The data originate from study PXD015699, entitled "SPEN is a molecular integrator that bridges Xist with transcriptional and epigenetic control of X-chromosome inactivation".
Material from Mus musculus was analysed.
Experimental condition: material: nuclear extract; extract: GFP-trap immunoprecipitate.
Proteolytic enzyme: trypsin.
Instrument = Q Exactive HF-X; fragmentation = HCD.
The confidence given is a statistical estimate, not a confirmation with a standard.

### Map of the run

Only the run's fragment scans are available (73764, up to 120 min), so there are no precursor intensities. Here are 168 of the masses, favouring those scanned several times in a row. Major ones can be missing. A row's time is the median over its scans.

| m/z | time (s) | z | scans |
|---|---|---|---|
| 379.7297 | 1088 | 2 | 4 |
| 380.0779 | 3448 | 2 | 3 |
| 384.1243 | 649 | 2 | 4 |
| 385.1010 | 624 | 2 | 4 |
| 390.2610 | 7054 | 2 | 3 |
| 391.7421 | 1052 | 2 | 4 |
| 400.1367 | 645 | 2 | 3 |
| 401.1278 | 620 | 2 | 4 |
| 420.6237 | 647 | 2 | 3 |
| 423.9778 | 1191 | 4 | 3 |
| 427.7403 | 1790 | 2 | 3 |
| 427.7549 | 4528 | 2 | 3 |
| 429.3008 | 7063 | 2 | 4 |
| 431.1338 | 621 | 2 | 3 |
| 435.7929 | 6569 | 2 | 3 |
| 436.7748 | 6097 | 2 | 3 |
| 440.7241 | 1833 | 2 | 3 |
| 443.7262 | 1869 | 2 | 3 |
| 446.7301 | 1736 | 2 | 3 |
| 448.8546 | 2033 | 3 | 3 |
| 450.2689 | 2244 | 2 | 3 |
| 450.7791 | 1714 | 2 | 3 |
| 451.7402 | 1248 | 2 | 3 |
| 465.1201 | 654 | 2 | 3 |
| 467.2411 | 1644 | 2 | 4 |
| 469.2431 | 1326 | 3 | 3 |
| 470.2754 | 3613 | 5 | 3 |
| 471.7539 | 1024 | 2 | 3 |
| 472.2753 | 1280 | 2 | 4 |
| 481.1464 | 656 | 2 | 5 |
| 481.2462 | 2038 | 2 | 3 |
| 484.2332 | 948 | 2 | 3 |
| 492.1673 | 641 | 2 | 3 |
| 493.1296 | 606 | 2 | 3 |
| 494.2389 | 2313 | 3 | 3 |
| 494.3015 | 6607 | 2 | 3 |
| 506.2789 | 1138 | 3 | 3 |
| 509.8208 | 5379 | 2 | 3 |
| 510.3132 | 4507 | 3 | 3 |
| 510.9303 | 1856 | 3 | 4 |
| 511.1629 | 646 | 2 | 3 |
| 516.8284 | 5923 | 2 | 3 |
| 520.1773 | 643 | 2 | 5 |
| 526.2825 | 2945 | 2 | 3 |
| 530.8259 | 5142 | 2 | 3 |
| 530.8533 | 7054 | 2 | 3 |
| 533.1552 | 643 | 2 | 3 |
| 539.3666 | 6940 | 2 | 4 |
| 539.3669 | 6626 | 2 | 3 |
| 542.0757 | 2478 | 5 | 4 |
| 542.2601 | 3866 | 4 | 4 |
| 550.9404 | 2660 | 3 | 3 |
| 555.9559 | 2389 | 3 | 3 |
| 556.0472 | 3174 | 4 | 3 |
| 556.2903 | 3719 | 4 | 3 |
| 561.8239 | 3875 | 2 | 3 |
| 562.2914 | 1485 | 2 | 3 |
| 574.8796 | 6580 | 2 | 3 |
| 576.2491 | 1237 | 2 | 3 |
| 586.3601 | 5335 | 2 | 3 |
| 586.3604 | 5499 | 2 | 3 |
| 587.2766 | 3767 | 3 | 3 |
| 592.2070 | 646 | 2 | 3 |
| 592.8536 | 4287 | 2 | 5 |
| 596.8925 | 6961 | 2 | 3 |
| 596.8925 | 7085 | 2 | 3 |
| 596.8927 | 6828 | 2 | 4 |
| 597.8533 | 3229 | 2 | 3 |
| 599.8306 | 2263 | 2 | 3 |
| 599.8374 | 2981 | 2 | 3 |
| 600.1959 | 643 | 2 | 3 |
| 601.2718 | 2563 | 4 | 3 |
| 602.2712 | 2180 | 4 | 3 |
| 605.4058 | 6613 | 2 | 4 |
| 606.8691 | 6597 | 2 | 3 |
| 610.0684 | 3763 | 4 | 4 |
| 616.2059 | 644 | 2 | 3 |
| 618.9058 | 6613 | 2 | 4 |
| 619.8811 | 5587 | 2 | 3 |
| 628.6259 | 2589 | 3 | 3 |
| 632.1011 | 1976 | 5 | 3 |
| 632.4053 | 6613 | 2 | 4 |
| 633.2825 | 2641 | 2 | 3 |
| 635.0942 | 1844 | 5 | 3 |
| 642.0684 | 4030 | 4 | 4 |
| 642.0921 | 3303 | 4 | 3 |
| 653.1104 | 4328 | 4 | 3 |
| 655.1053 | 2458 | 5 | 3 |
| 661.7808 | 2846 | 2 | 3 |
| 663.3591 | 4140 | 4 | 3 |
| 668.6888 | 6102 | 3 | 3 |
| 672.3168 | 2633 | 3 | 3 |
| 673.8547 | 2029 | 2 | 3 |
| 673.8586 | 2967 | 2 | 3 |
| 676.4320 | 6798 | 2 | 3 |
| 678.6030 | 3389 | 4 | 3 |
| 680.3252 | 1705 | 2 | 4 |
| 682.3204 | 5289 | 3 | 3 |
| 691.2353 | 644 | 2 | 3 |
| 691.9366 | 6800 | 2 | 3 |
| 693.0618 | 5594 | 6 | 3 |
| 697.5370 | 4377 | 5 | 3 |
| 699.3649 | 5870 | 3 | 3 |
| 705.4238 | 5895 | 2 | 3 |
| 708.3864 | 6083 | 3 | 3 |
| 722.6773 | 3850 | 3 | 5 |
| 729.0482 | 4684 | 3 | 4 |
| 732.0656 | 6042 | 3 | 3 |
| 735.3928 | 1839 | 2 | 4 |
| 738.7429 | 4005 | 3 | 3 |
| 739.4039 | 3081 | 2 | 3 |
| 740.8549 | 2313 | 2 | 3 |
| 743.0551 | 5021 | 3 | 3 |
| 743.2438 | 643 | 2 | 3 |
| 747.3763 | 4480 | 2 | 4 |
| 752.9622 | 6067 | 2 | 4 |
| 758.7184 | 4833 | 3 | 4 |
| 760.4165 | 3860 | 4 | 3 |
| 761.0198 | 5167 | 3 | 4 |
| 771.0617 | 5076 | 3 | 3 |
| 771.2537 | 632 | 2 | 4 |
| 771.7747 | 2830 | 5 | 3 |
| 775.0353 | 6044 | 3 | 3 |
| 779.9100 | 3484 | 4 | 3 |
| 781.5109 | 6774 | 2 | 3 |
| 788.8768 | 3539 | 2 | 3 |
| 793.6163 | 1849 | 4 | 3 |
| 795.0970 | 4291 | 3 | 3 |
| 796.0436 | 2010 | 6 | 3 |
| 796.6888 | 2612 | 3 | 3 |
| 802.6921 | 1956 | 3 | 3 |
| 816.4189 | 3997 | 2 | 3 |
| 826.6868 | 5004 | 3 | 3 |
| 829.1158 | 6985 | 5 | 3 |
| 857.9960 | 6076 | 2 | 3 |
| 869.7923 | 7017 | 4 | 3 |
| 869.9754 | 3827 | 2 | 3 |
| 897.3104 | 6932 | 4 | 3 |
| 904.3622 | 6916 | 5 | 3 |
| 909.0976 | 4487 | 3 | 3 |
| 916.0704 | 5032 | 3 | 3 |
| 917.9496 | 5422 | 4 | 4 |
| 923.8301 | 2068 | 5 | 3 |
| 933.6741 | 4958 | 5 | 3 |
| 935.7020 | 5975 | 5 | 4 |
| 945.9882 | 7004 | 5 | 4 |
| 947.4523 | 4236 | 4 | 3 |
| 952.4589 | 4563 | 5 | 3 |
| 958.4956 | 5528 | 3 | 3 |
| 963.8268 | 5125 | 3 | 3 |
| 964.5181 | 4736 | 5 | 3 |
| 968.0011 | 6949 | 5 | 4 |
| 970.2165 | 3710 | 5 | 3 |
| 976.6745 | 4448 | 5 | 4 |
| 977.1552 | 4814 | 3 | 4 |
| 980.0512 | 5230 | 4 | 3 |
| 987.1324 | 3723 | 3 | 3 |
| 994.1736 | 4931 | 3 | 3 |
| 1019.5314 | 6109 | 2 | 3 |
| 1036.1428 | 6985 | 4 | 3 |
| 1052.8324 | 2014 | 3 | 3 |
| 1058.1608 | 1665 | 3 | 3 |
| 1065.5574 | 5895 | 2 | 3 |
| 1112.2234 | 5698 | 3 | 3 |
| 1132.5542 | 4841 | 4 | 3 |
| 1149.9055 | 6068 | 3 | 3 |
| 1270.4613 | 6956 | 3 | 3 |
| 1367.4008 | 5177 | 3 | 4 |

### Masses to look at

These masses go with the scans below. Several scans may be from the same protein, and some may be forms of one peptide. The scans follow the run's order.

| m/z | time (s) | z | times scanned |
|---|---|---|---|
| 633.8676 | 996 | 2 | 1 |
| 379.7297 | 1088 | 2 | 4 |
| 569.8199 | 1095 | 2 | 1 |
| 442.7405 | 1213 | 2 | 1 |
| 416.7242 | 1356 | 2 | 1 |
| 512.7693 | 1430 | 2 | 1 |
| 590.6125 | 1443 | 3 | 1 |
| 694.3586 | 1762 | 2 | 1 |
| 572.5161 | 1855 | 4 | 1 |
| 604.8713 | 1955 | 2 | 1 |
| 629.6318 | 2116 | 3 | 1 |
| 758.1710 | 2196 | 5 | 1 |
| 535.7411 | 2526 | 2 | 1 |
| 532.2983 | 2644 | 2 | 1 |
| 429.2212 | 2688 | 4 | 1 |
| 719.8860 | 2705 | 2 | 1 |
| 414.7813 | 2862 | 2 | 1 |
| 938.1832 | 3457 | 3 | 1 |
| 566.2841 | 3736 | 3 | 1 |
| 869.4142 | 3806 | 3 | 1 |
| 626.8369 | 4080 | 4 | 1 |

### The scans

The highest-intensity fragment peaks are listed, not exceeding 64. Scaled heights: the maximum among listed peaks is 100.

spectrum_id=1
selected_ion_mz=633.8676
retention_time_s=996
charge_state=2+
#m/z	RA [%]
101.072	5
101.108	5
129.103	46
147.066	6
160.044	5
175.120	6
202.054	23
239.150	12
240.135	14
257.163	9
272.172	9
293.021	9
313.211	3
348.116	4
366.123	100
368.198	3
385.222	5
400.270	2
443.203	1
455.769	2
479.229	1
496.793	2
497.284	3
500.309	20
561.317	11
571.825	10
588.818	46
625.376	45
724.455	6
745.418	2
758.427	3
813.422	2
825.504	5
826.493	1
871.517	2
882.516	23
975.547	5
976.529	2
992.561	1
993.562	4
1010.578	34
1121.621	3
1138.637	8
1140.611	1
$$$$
Ranked matches:
- KQQGTVPQKPR, almost certain, 99%
From: Polymerase delta-interacting protein 3 (Poldip3, Q8BG81)
Peaks accounted for:
mz,ion
175.12,y1
272.17,y2
400.27,y3
625.38,y5
724.46,y6
825.50,y7
882.52,y8
1010.58,y9
1138.64,y10
257.16,b2
385.22,b3
992.56,y9-H2O
993.56,y9-NH3
496.79,y9-H2O++
497.28,y9-NH3++
1121.62,y10-NH3
561.32,y10-NH3++
239.15,b2-H2O
240.14,b2-NH3
368.20,b3-NH3
101.11,a1
101.07,Q immonium

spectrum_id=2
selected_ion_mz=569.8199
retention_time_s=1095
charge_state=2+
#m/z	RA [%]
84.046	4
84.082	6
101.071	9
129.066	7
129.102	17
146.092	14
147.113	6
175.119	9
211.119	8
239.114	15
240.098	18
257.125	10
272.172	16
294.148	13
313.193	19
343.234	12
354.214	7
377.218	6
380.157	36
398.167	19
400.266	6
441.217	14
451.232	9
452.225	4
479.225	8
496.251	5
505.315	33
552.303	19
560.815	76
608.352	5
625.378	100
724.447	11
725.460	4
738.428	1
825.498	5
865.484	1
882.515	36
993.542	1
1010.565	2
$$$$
Against scan 1, the neutral mass is about 128.10 Da lighter. Recurring here: scan 1's y1, y2, y3, y5, y6, y7, y8 and y9. Shifted by that mass: that scan's b3 to 257.13 (b2 here).
Ranked matches:
- QQGTVPQKPR, almost certain, 99%
From: Polymerase delta-interacting protein 3 (Poldip3, Q8BG81)
Peaks accounted for:
mz,ion
175.12,y1
272.17,y2
400.27,y3
625.38,y5
313.19,y5++
724.45,y6
825.50,y7
882.52,y8
1010.57,y9
257.13,b2
608.35,y5-NH3
354.21,y6-NH3++
865.48,y8-NH3
993.54,y9-NH3
239.11,b2-H2O
240.10,b2-NH3
398.17,b4-NH3
496.25,b5-H2O
101.07,a1
560.82,prec-H2O++

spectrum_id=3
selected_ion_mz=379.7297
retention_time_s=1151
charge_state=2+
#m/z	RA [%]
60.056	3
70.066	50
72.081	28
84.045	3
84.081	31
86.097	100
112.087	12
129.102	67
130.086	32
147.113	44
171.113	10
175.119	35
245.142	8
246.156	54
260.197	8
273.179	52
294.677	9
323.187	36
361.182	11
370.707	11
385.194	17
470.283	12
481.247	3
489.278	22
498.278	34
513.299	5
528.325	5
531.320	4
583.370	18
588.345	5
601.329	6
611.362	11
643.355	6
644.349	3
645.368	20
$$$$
Ranked matches:
- LGVKDAR, almost certain, 99%
From: Polymerase delta-interacting protein 3 (Poldip3, Q8BG81)
Peaks accounted for:
mz,ion
175.12,y1
246.16,y2
361.18,y3
489.28,y4
245.14,y4++
588.35,y5
294.68,y5++
645.37,y6
323.19,y6++
171.11,b2
513.30,b5
72.08,V immonium
84.08,K-NH3 immonium
86.10,L/I immonium
112.09,R-NH3 immonium

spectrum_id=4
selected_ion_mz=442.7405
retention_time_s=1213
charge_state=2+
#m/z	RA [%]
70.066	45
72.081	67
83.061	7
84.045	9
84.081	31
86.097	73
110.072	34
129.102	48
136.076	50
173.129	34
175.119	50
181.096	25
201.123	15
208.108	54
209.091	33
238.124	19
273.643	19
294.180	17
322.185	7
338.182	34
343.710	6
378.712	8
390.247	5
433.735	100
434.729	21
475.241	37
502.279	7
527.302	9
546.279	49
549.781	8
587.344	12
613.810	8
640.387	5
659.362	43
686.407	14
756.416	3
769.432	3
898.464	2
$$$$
Ranked matches:
- QPIAHYR, almost certain, 99%
From: Protein BEX1 (Bex1, Q9R224)
Peaks accounted for:
mz,ion
175.12,y1
338.18,y2
475.24,y3
546.28,y4
273.64,y4++
659.36,y5
756.42,y6
378.71,y6++
208.11,b2-H2O
209.09,b2-NH3
433.74,prec-H2O++
322.19,internal IAH
70.07,P immonium
84.05,Q-NH3 immonium
86.10,L/I immonium
110.07,H immonium
136.08,Y immonium

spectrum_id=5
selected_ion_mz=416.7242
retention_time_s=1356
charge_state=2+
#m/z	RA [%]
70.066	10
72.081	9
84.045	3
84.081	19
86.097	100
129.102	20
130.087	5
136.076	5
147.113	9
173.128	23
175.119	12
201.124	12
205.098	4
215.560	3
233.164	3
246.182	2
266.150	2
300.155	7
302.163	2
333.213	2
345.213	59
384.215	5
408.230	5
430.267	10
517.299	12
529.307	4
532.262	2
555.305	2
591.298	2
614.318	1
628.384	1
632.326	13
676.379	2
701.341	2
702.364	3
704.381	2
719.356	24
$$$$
Ranked matches:
- LSDSPSVK, almost certain, 99%
From: Polymerase delta-interacting protein 3 (Poldip3, Q8BG81)
Peaks accounted for:
mz,ion
147.11,y1
246.18,y2
333.21,y3
430.27,y4
517.30,y5
632.33,y6
719.36,y7
201.12,b2
129.10,y1-H2O
130.09,y1-NH3
614.32,y6-H2O
701.34,y7-H2O
173.13,a2
70.07,P immonium
72.08,V immonium
84.08,K-NH3 immonium
86.10,L/I immonium

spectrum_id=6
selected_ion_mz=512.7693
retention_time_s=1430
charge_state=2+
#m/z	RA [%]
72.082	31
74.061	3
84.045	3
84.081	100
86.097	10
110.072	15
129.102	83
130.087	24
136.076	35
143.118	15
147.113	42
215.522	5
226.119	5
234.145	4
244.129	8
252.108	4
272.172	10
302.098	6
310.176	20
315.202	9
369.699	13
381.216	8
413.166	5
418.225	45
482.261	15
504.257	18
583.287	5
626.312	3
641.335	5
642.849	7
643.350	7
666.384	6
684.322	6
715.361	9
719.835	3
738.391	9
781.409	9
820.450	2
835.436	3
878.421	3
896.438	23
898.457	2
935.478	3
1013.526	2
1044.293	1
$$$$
Ranked matches:
- KDDAITAYK, almost certain, 99%
From: Polymerase delta-interacting protein 3 (Poldip3, Q8BG81)
Peaks accounted for:
mz,ion
147.11,y1
310.18,y2
381.22,y3
482.26,y4
666.38,y6
781.41,y7
896.44,y8
244.13,b2
715.36,b7
878.42,b8
129.10,y1-H2O
130.09,y1-NH3
226.12,b2-H2O
413.17,b4-NH3
626.31,b6-H2O
504.26,prec-NH3++
302.10,internal DDA
74.06,T immonium
84.08,K-NH3 immonium
86.10,L/I immonium
136.08,Y immonium

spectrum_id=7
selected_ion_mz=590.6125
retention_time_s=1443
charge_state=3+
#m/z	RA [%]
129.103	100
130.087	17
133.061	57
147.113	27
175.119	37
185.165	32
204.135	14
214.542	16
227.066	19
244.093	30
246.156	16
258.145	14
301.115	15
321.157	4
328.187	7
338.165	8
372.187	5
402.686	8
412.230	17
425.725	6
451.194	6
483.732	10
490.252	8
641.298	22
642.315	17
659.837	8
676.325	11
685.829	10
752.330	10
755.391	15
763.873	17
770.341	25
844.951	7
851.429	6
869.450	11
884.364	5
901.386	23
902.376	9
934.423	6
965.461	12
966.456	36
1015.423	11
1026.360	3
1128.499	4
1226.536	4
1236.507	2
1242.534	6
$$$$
Ranked matches:
- DQGVKNLNMENDHQK, almost certain, 99%
From: Protein BEX1 (Bex1, Q9R224)
Peaks accounted for:
mz,ion
147.11,y1
412.23,y3
641.30,y5
321.16,y5++
770.34,y6
901.39,y7
451.19,y7++
1015.42,y8
1128.50,y9
1242.53,y10
685.83,y11++
763.87,y13++
244.09,b2
301.12,b3
642.32,b6
755.39,b7
869.45,b8
129.10,y1-H2O
130.09,y1-NH3
258.15,y2-NH3
752.33,y6-H2O
884.36,y7-NH3
227.07,b2-NH3
851.43,b8-H2O
1226.54,b11-NH3

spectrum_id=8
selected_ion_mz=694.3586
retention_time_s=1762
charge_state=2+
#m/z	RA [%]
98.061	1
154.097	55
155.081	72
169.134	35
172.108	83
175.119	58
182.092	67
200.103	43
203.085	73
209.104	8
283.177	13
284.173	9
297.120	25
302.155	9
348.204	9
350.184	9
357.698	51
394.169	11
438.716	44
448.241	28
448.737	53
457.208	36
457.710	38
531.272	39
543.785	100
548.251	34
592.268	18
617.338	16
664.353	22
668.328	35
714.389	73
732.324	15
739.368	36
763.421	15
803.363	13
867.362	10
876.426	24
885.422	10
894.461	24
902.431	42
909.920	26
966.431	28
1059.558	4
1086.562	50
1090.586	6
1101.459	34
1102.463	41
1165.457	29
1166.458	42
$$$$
Ranked matches:
- AMVPLHAHPAGMR, almost certain, 99%
From: Polymerase delta-interacting protein 3 (Poldip3, Q8BG81)
Peaks accounted for:
mz,ion
175.12,y1
531.27,y5
668.33,y6
739.37,y7
876.43,y8
438.72,y8++
1086.56,y10
543.79,y10++
203.09,b2
302.16,b3
348.20,internal PLH

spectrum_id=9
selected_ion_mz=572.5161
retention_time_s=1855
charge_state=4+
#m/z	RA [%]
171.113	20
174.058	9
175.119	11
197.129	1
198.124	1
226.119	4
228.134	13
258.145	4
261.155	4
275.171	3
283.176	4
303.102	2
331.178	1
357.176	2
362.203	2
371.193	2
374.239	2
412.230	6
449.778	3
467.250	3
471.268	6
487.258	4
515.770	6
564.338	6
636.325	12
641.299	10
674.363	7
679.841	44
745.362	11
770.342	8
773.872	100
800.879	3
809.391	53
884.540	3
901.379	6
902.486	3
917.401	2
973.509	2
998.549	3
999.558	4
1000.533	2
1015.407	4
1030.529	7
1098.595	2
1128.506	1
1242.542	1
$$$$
Relative to scan 7, the neutral mass is about 517.22 Da heavier. Shared peaks include scan 7's y3, y5, y6, y7, y9 and y10.
Ranked matches:
- (ac)-MESKDQGVKNLNMENDHQK, highly likely, 90%
From: Protein BEX1 (Bex1, Q9R224)
Peaks accounted for:
mz,ion
275.17,y2
412.23,y3
641.30,y5
770.34,y6
901.38,y7
1128.51,y9
1242.54,y10
174.06,b1
303.10,b2
917.40,b8
258.15,y2-NH3

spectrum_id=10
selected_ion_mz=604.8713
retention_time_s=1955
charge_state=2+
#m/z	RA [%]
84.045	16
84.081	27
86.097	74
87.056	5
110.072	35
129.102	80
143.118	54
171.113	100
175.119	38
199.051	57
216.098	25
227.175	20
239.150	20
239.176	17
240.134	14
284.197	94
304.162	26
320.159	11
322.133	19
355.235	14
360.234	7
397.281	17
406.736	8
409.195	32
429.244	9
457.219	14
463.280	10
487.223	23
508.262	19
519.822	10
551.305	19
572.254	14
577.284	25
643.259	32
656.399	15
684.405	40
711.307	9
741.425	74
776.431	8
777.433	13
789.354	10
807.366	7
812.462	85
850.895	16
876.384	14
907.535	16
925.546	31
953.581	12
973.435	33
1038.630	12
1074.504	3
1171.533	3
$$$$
Ranked matches:
- LGLIQILADPR, more likely than not, 75%
- other, less likely, 25%
Peaks accounted for:
mz,ion
175.12,y1
684.41,y6
812.46,y7
406.74,y7++
925.55,y8
463.28,y8++
1038.63,y9
519.82,y9++
171.11,b2
284.20,b3
397.28,b4
907.54,y8-H2O
143.12,a2
227.18,internal LI
355.24,internal LIQ
84.05,Q-NH3 immonium
86.10,L/I immonium

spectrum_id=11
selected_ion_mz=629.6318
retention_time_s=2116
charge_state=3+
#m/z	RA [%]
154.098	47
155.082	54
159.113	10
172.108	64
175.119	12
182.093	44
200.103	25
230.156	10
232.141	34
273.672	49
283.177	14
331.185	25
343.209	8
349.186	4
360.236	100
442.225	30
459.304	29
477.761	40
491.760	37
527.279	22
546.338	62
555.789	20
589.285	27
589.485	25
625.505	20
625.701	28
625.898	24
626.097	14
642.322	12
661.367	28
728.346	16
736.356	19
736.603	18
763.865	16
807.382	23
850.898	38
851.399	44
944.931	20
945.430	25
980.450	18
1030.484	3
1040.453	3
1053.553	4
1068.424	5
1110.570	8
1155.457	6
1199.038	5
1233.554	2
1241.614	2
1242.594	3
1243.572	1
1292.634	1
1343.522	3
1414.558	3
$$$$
Ranked matches: none found

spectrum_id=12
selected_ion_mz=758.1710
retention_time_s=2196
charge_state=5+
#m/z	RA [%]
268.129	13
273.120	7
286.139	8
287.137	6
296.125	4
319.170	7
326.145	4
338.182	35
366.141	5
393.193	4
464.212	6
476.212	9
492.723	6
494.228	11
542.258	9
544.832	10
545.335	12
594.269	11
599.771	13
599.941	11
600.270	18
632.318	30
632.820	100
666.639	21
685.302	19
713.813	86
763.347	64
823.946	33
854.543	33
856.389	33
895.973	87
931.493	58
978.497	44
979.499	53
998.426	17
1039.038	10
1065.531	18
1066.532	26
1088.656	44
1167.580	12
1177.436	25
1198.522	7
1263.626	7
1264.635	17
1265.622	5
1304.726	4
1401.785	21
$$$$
Ranked matches:
- NRGSGFGHNGVDGNGVGQSQAGSGSTPSEPHPVLEKLR, highly likely, 90%
From: YTH domain-containing family protein 2 (Ythdf2, Q91YT7)
Peaks accounted for:
mz,ion
545.34,y4
854.54,y7
1088.66,y9
544.83,y9++
1304.73,y11
1401.79,y12
823.95,y15++
895.97,y17++
931.49,y18++
1039.04,y20++
464.21,b9++
492.72,b10++
542.26,b11++
599.77,b12++
685.30,b14++
713.81,b15++
476.21,b15+++
763.35,b16++
599.94,b19+++
268.13,internal STP-H2O
273.12,internal GQS
286.14,internal STP
287.14,internal SQA
600.27,b19+++ M+1

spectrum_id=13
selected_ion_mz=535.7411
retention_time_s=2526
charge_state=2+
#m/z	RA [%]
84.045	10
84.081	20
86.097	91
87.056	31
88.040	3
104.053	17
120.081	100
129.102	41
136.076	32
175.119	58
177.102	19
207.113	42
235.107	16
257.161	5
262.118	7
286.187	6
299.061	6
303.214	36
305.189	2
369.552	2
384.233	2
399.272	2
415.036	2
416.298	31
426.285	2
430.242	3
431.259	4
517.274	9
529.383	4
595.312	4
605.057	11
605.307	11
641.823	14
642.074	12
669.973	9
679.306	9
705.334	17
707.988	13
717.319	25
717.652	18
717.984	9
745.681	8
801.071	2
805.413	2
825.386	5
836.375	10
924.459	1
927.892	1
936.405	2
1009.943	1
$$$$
Ranked matches:
- SFMGMSSAPR, almost certain, 98%
From: Chromodomain-helicase-DNA-binding protein 7 (Chd7, A2AJK6)
Peaks accounted for:
mz,ion
175.12,y1
430.24,y4
517.27,y5
705.33,y7
836.38,y8
235.11,b2
207.11,a2
104.05,M immonium
120.08,F immonium
Likely co-fragmented peptide: LRNYYDVHKELFQGVQK, 4+, precursor 535.03. Ions: b3 384.23, y4 431.26, b6 825.39, b7 924.46

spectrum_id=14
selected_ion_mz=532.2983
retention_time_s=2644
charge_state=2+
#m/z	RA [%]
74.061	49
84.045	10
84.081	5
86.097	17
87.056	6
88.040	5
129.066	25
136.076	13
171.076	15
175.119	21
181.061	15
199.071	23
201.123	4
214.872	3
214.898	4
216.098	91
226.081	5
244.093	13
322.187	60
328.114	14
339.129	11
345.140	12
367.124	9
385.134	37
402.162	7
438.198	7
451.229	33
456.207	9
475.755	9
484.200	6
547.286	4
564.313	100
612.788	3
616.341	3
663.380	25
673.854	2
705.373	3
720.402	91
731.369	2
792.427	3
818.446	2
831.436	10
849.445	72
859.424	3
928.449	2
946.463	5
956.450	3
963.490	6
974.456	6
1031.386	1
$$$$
Ranked matches: unidentified
Part of the spectrum fits: TNEGVIEFR, 2+, precursor 532.77. Ions: y1 175.12, b2 216.10, y2 322.19, b3 345.14, b4 402.16, y3 451.23, y4 564.31, y5 663.38, y6 720.40, y7 849.45, y8 963.49

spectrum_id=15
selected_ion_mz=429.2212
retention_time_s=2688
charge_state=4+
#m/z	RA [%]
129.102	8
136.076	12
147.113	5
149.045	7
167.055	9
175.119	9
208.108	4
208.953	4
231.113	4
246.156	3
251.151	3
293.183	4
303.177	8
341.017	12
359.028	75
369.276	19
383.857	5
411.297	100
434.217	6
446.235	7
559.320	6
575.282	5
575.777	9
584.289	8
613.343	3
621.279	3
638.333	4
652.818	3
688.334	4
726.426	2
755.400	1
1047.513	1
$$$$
Ranked matches:
- QPIAHYRWDLMQR, almost certain, 99%
From: Protein BEX1 (Bex1, Q9R224)
Peaks accounted for:
mz,ion
175.12,y1
303.18,y2
434.22,y3
652.82,y9++
688.33,y10++
584.29,b9++
208.11,b2-H2O
575.28,b9-H2O++
575.78,b9-NH3++
136.08,Y immonium

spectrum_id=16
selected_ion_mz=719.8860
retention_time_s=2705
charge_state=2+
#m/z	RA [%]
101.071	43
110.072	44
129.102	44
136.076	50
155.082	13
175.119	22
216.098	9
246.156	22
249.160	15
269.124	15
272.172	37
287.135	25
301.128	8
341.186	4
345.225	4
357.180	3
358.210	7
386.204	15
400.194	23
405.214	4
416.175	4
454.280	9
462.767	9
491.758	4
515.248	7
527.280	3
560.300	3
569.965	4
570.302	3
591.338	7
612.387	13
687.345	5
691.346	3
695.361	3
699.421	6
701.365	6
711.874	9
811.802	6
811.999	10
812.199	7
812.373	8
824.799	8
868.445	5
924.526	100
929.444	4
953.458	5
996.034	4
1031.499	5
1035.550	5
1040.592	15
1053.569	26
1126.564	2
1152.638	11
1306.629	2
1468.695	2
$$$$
Ranked matches:
- ASQVEPQSPGLGLR, almost certain, 99%
From: Histone-lysine N-methyltransferase 2D (Kmt2d, Q6PDK2)
Peaks accounted for:
mz,ion
175.12,y1
345.23,y3
612.39,y6
699.42,y7
924.53,y9
462.77,y9++
1053.57,y10
1152.64,y11
287.14,b3
386.20,b4
515.25,b5
1035.55,y10-H2O
269.12,b3-H2O
358.21,a4
357.18,internal QVE
101.07,Q immonium

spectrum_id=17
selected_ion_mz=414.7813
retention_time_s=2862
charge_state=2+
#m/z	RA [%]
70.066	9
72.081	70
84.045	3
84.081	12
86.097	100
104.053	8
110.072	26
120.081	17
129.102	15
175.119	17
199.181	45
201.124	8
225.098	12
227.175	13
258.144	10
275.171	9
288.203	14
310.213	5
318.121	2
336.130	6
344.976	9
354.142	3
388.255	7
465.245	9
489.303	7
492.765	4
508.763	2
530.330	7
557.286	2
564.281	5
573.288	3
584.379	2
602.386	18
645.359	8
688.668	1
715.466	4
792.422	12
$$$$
Ranked matches:
- LLLTIQK, almost certain, 99%
From: Histone-lysine N-methyltransferase 2D (Kmt2d, Q6PDK2)
Peaks accounted for:
mz,ion
275.17,y2
388.26,y3
489.30,y4
602.39,y5
715.47,y6
227.18,b2
129.10,y1-H2O
258.14,y2-NH3
584.38,y5-H2O
199.18,a2
84.05,Q-NH3 immonium
84.08,K-NH3 immonium
86.10,L/I immonium

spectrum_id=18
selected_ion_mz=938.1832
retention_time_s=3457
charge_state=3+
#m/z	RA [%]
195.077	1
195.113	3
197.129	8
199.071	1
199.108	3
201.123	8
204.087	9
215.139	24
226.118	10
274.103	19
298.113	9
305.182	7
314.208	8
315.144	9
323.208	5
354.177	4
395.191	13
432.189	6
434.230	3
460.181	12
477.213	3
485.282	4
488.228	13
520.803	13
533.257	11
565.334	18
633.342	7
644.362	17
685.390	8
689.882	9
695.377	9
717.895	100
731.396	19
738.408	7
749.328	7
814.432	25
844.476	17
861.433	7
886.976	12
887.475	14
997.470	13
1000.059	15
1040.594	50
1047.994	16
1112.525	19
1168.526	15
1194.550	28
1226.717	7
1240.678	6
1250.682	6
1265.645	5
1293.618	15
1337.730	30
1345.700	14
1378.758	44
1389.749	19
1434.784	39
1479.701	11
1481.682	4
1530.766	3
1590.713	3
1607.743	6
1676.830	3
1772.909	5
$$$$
Ranked matches:
- TLVNKEEPPKELPPAEPVLSPLEGTK, almost certain, 99%
From: Polymerase delta-interacting protein 3 (Poldip3, Q8BG81)
Peaks accounted for:
mz,ion
305.18,y3
644.36,y6
731.40,y7
844.48,y8
1040.59,y10
520.80,y10++
1240.68,y12
1337.73,y13
1434.78,y14
717.90,y14++
1000.06,y19++
215.14,b2
314.21,b3
685.39,b6
814.43,b7
633.34,b11++
1378.76,b12
689.88,b12++
738.41,b13++
886.98,b16++
197.13,b2-H2O
195.11,internal PP
201.12,internal LS
323.21,internal PPK
395.19,internal PPAE
565.33,internal PPKEL
887.48,b16++ M+1

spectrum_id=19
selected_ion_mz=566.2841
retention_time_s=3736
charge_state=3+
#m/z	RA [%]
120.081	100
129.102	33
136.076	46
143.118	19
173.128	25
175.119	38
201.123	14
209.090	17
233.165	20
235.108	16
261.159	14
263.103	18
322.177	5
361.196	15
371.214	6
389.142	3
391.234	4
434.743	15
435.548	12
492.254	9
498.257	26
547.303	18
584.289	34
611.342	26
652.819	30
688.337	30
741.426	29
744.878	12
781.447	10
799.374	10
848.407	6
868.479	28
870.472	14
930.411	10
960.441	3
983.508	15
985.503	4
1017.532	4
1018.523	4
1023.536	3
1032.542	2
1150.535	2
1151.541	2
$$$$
Relative to scan 15, this peptide measures about 17.03 Da lighter. The peaks in common include scan 15's y1, y9++ and y10++.
Ranked matches:
- (pyro)-QPIAHYRWDLMQR, almost certain, 99%
From: Protein BEX1 (Bex1, Q9R224)
Peaks accounted for:
mz,ion
175.12,y1
547.30,y4
848.41,y6
584.29,y8++
652.82,y9++
688.34,y10++
744.88,y11++
209.09,b2
322.18,b3
1150.54,b9
136.08,Y immonium
1151.54,b9 M+1

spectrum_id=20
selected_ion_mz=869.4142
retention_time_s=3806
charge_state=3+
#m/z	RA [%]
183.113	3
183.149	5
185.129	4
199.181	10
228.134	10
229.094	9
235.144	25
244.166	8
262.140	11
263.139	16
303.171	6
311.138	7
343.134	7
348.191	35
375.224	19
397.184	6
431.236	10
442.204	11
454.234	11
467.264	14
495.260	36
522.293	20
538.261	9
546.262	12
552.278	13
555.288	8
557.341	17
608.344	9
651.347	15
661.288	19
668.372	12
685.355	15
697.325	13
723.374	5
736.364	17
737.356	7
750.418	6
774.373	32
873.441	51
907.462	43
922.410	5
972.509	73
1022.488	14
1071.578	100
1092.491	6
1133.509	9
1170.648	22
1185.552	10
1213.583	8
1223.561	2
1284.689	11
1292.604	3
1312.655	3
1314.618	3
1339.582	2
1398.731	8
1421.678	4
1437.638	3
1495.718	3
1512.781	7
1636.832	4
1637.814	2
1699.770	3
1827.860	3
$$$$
Ranked matches:
- YVVDSSKPSTDLEYDPLSNYSAR, highly likely, 90%
From: RNA exonuclease 1 homolog (Rexo1, Q7TT28)
Peaks accounted for:
mz,ion
697.33,y6
907.46,y8
454.23,y8++
1022.49,y9
1185.55,y10
263.14,b2
1421.68,b13
1699.77,b15
235.14,a2

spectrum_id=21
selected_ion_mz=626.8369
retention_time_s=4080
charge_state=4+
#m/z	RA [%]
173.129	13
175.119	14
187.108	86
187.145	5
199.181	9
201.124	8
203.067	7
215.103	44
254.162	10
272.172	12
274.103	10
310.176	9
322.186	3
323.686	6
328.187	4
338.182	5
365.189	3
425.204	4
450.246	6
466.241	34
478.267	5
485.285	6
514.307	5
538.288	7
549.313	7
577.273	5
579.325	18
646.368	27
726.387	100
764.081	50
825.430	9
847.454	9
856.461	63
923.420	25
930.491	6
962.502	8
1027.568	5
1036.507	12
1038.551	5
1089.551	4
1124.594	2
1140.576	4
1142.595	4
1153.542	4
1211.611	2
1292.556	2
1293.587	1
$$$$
Ranked matches:
- DVIPRPDPGTSDLREPLPVQFR, highly likely, 90%
From: E3 ubiquitin-protein ligase BRE1B (Rnf40, Q3U319)
Peaks accounted for:
mz,ion
175.12,y1
322.19,y2
450.25,y3
549.31,y4
646.37,y5
323.69,y5++
856.46,y15++
962.50,y17++
726.39,y19+++
764.08,y20+++
215.10,b2
328.19,b3
847.45,y15-H2O++
310.18,b3-H2O
187.11,a2
203.07,internal SD
254.16,internal PR
466.24,internal PRPD

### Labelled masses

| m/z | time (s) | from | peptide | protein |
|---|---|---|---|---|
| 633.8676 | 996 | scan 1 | KQQGTVPQKPR | Poldip3 |
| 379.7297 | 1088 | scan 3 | LGVKDAR | Poldip3 |
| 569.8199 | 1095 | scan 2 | QQGTVPQKPR | Poldip3 |
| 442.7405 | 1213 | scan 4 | QPIAHYR | Bex1 |
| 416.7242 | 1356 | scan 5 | LSDSPSVK | Poldip3 |
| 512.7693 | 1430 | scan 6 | KDDAITAYK | Poldip3 |
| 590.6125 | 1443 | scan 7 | DQGVKNLNMENDHQK | Bex1 |
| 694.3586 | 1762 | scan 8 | AMVPLHAHPAGMR | Poldip3 |
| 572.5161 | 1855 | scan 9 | (ac)-MESKDQGVKNLNMENDHQK | Bex1 |
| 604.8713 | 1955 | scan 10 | LGLIQILADPR (uncertain) | - |
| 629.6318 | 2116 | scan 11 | unknown | - |
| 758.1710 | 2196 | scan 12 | NRGSGFGHNGVDGNGVGQSQAGSGSTPSEPHPVLEKLR | Ythdf2 |
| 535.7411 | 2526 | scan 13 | SFMGMSSAPR | Chd7 |
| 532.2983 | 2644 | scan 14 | unknown | - |
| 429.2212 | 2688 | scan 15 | QPIAHYRWDLMQR | Bex1 |
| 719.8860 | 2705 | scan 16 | ASQVEPQSPGLGLR | Kmt2d |
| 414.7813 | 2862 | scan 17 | LLLTIQK | Kmt2d |
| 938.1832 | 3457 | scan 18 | TLVNKEEPPKELPPAEPVLSPLEGTK | Poldip3 |
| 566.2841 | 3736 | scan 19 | (pyro)-QPIAHYRWDLMQR | Bex1 |
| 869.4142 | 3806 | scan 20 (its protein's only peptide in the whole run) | YVVDSSKPSTDLEYDPLSNYSAR | Rexo1 (rests on one peptide) |
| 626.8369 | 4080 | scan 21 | DVIPRPDPGTSDLREPLPVQFR | Rnf40 |

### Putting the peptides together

- Scans 1, 2, 3, 5, 6, 8 and 18: 7 peptides of Polymerase delta-interacting protein 3 (Poldip3, Q8BG81). These scans cover residues 69-75, 102-112, 156-168, 256-281, 324-332 and 365-372 of its 420 residues.
- Scans 4, 7, 9, 15 and 19: 4 peptides of Protein BEX1 (Bex1, Q9R224). These scans cover residues 1-19 and 60-72 of its 128 residues.
- Scans 16 and 17: 2 peptides of Histone-lysine N-methyltransferase 2D (Kmt2d, Q6PDK2). These scans cover residues 2292-2305 and 5043-5049 of its 5588 residues.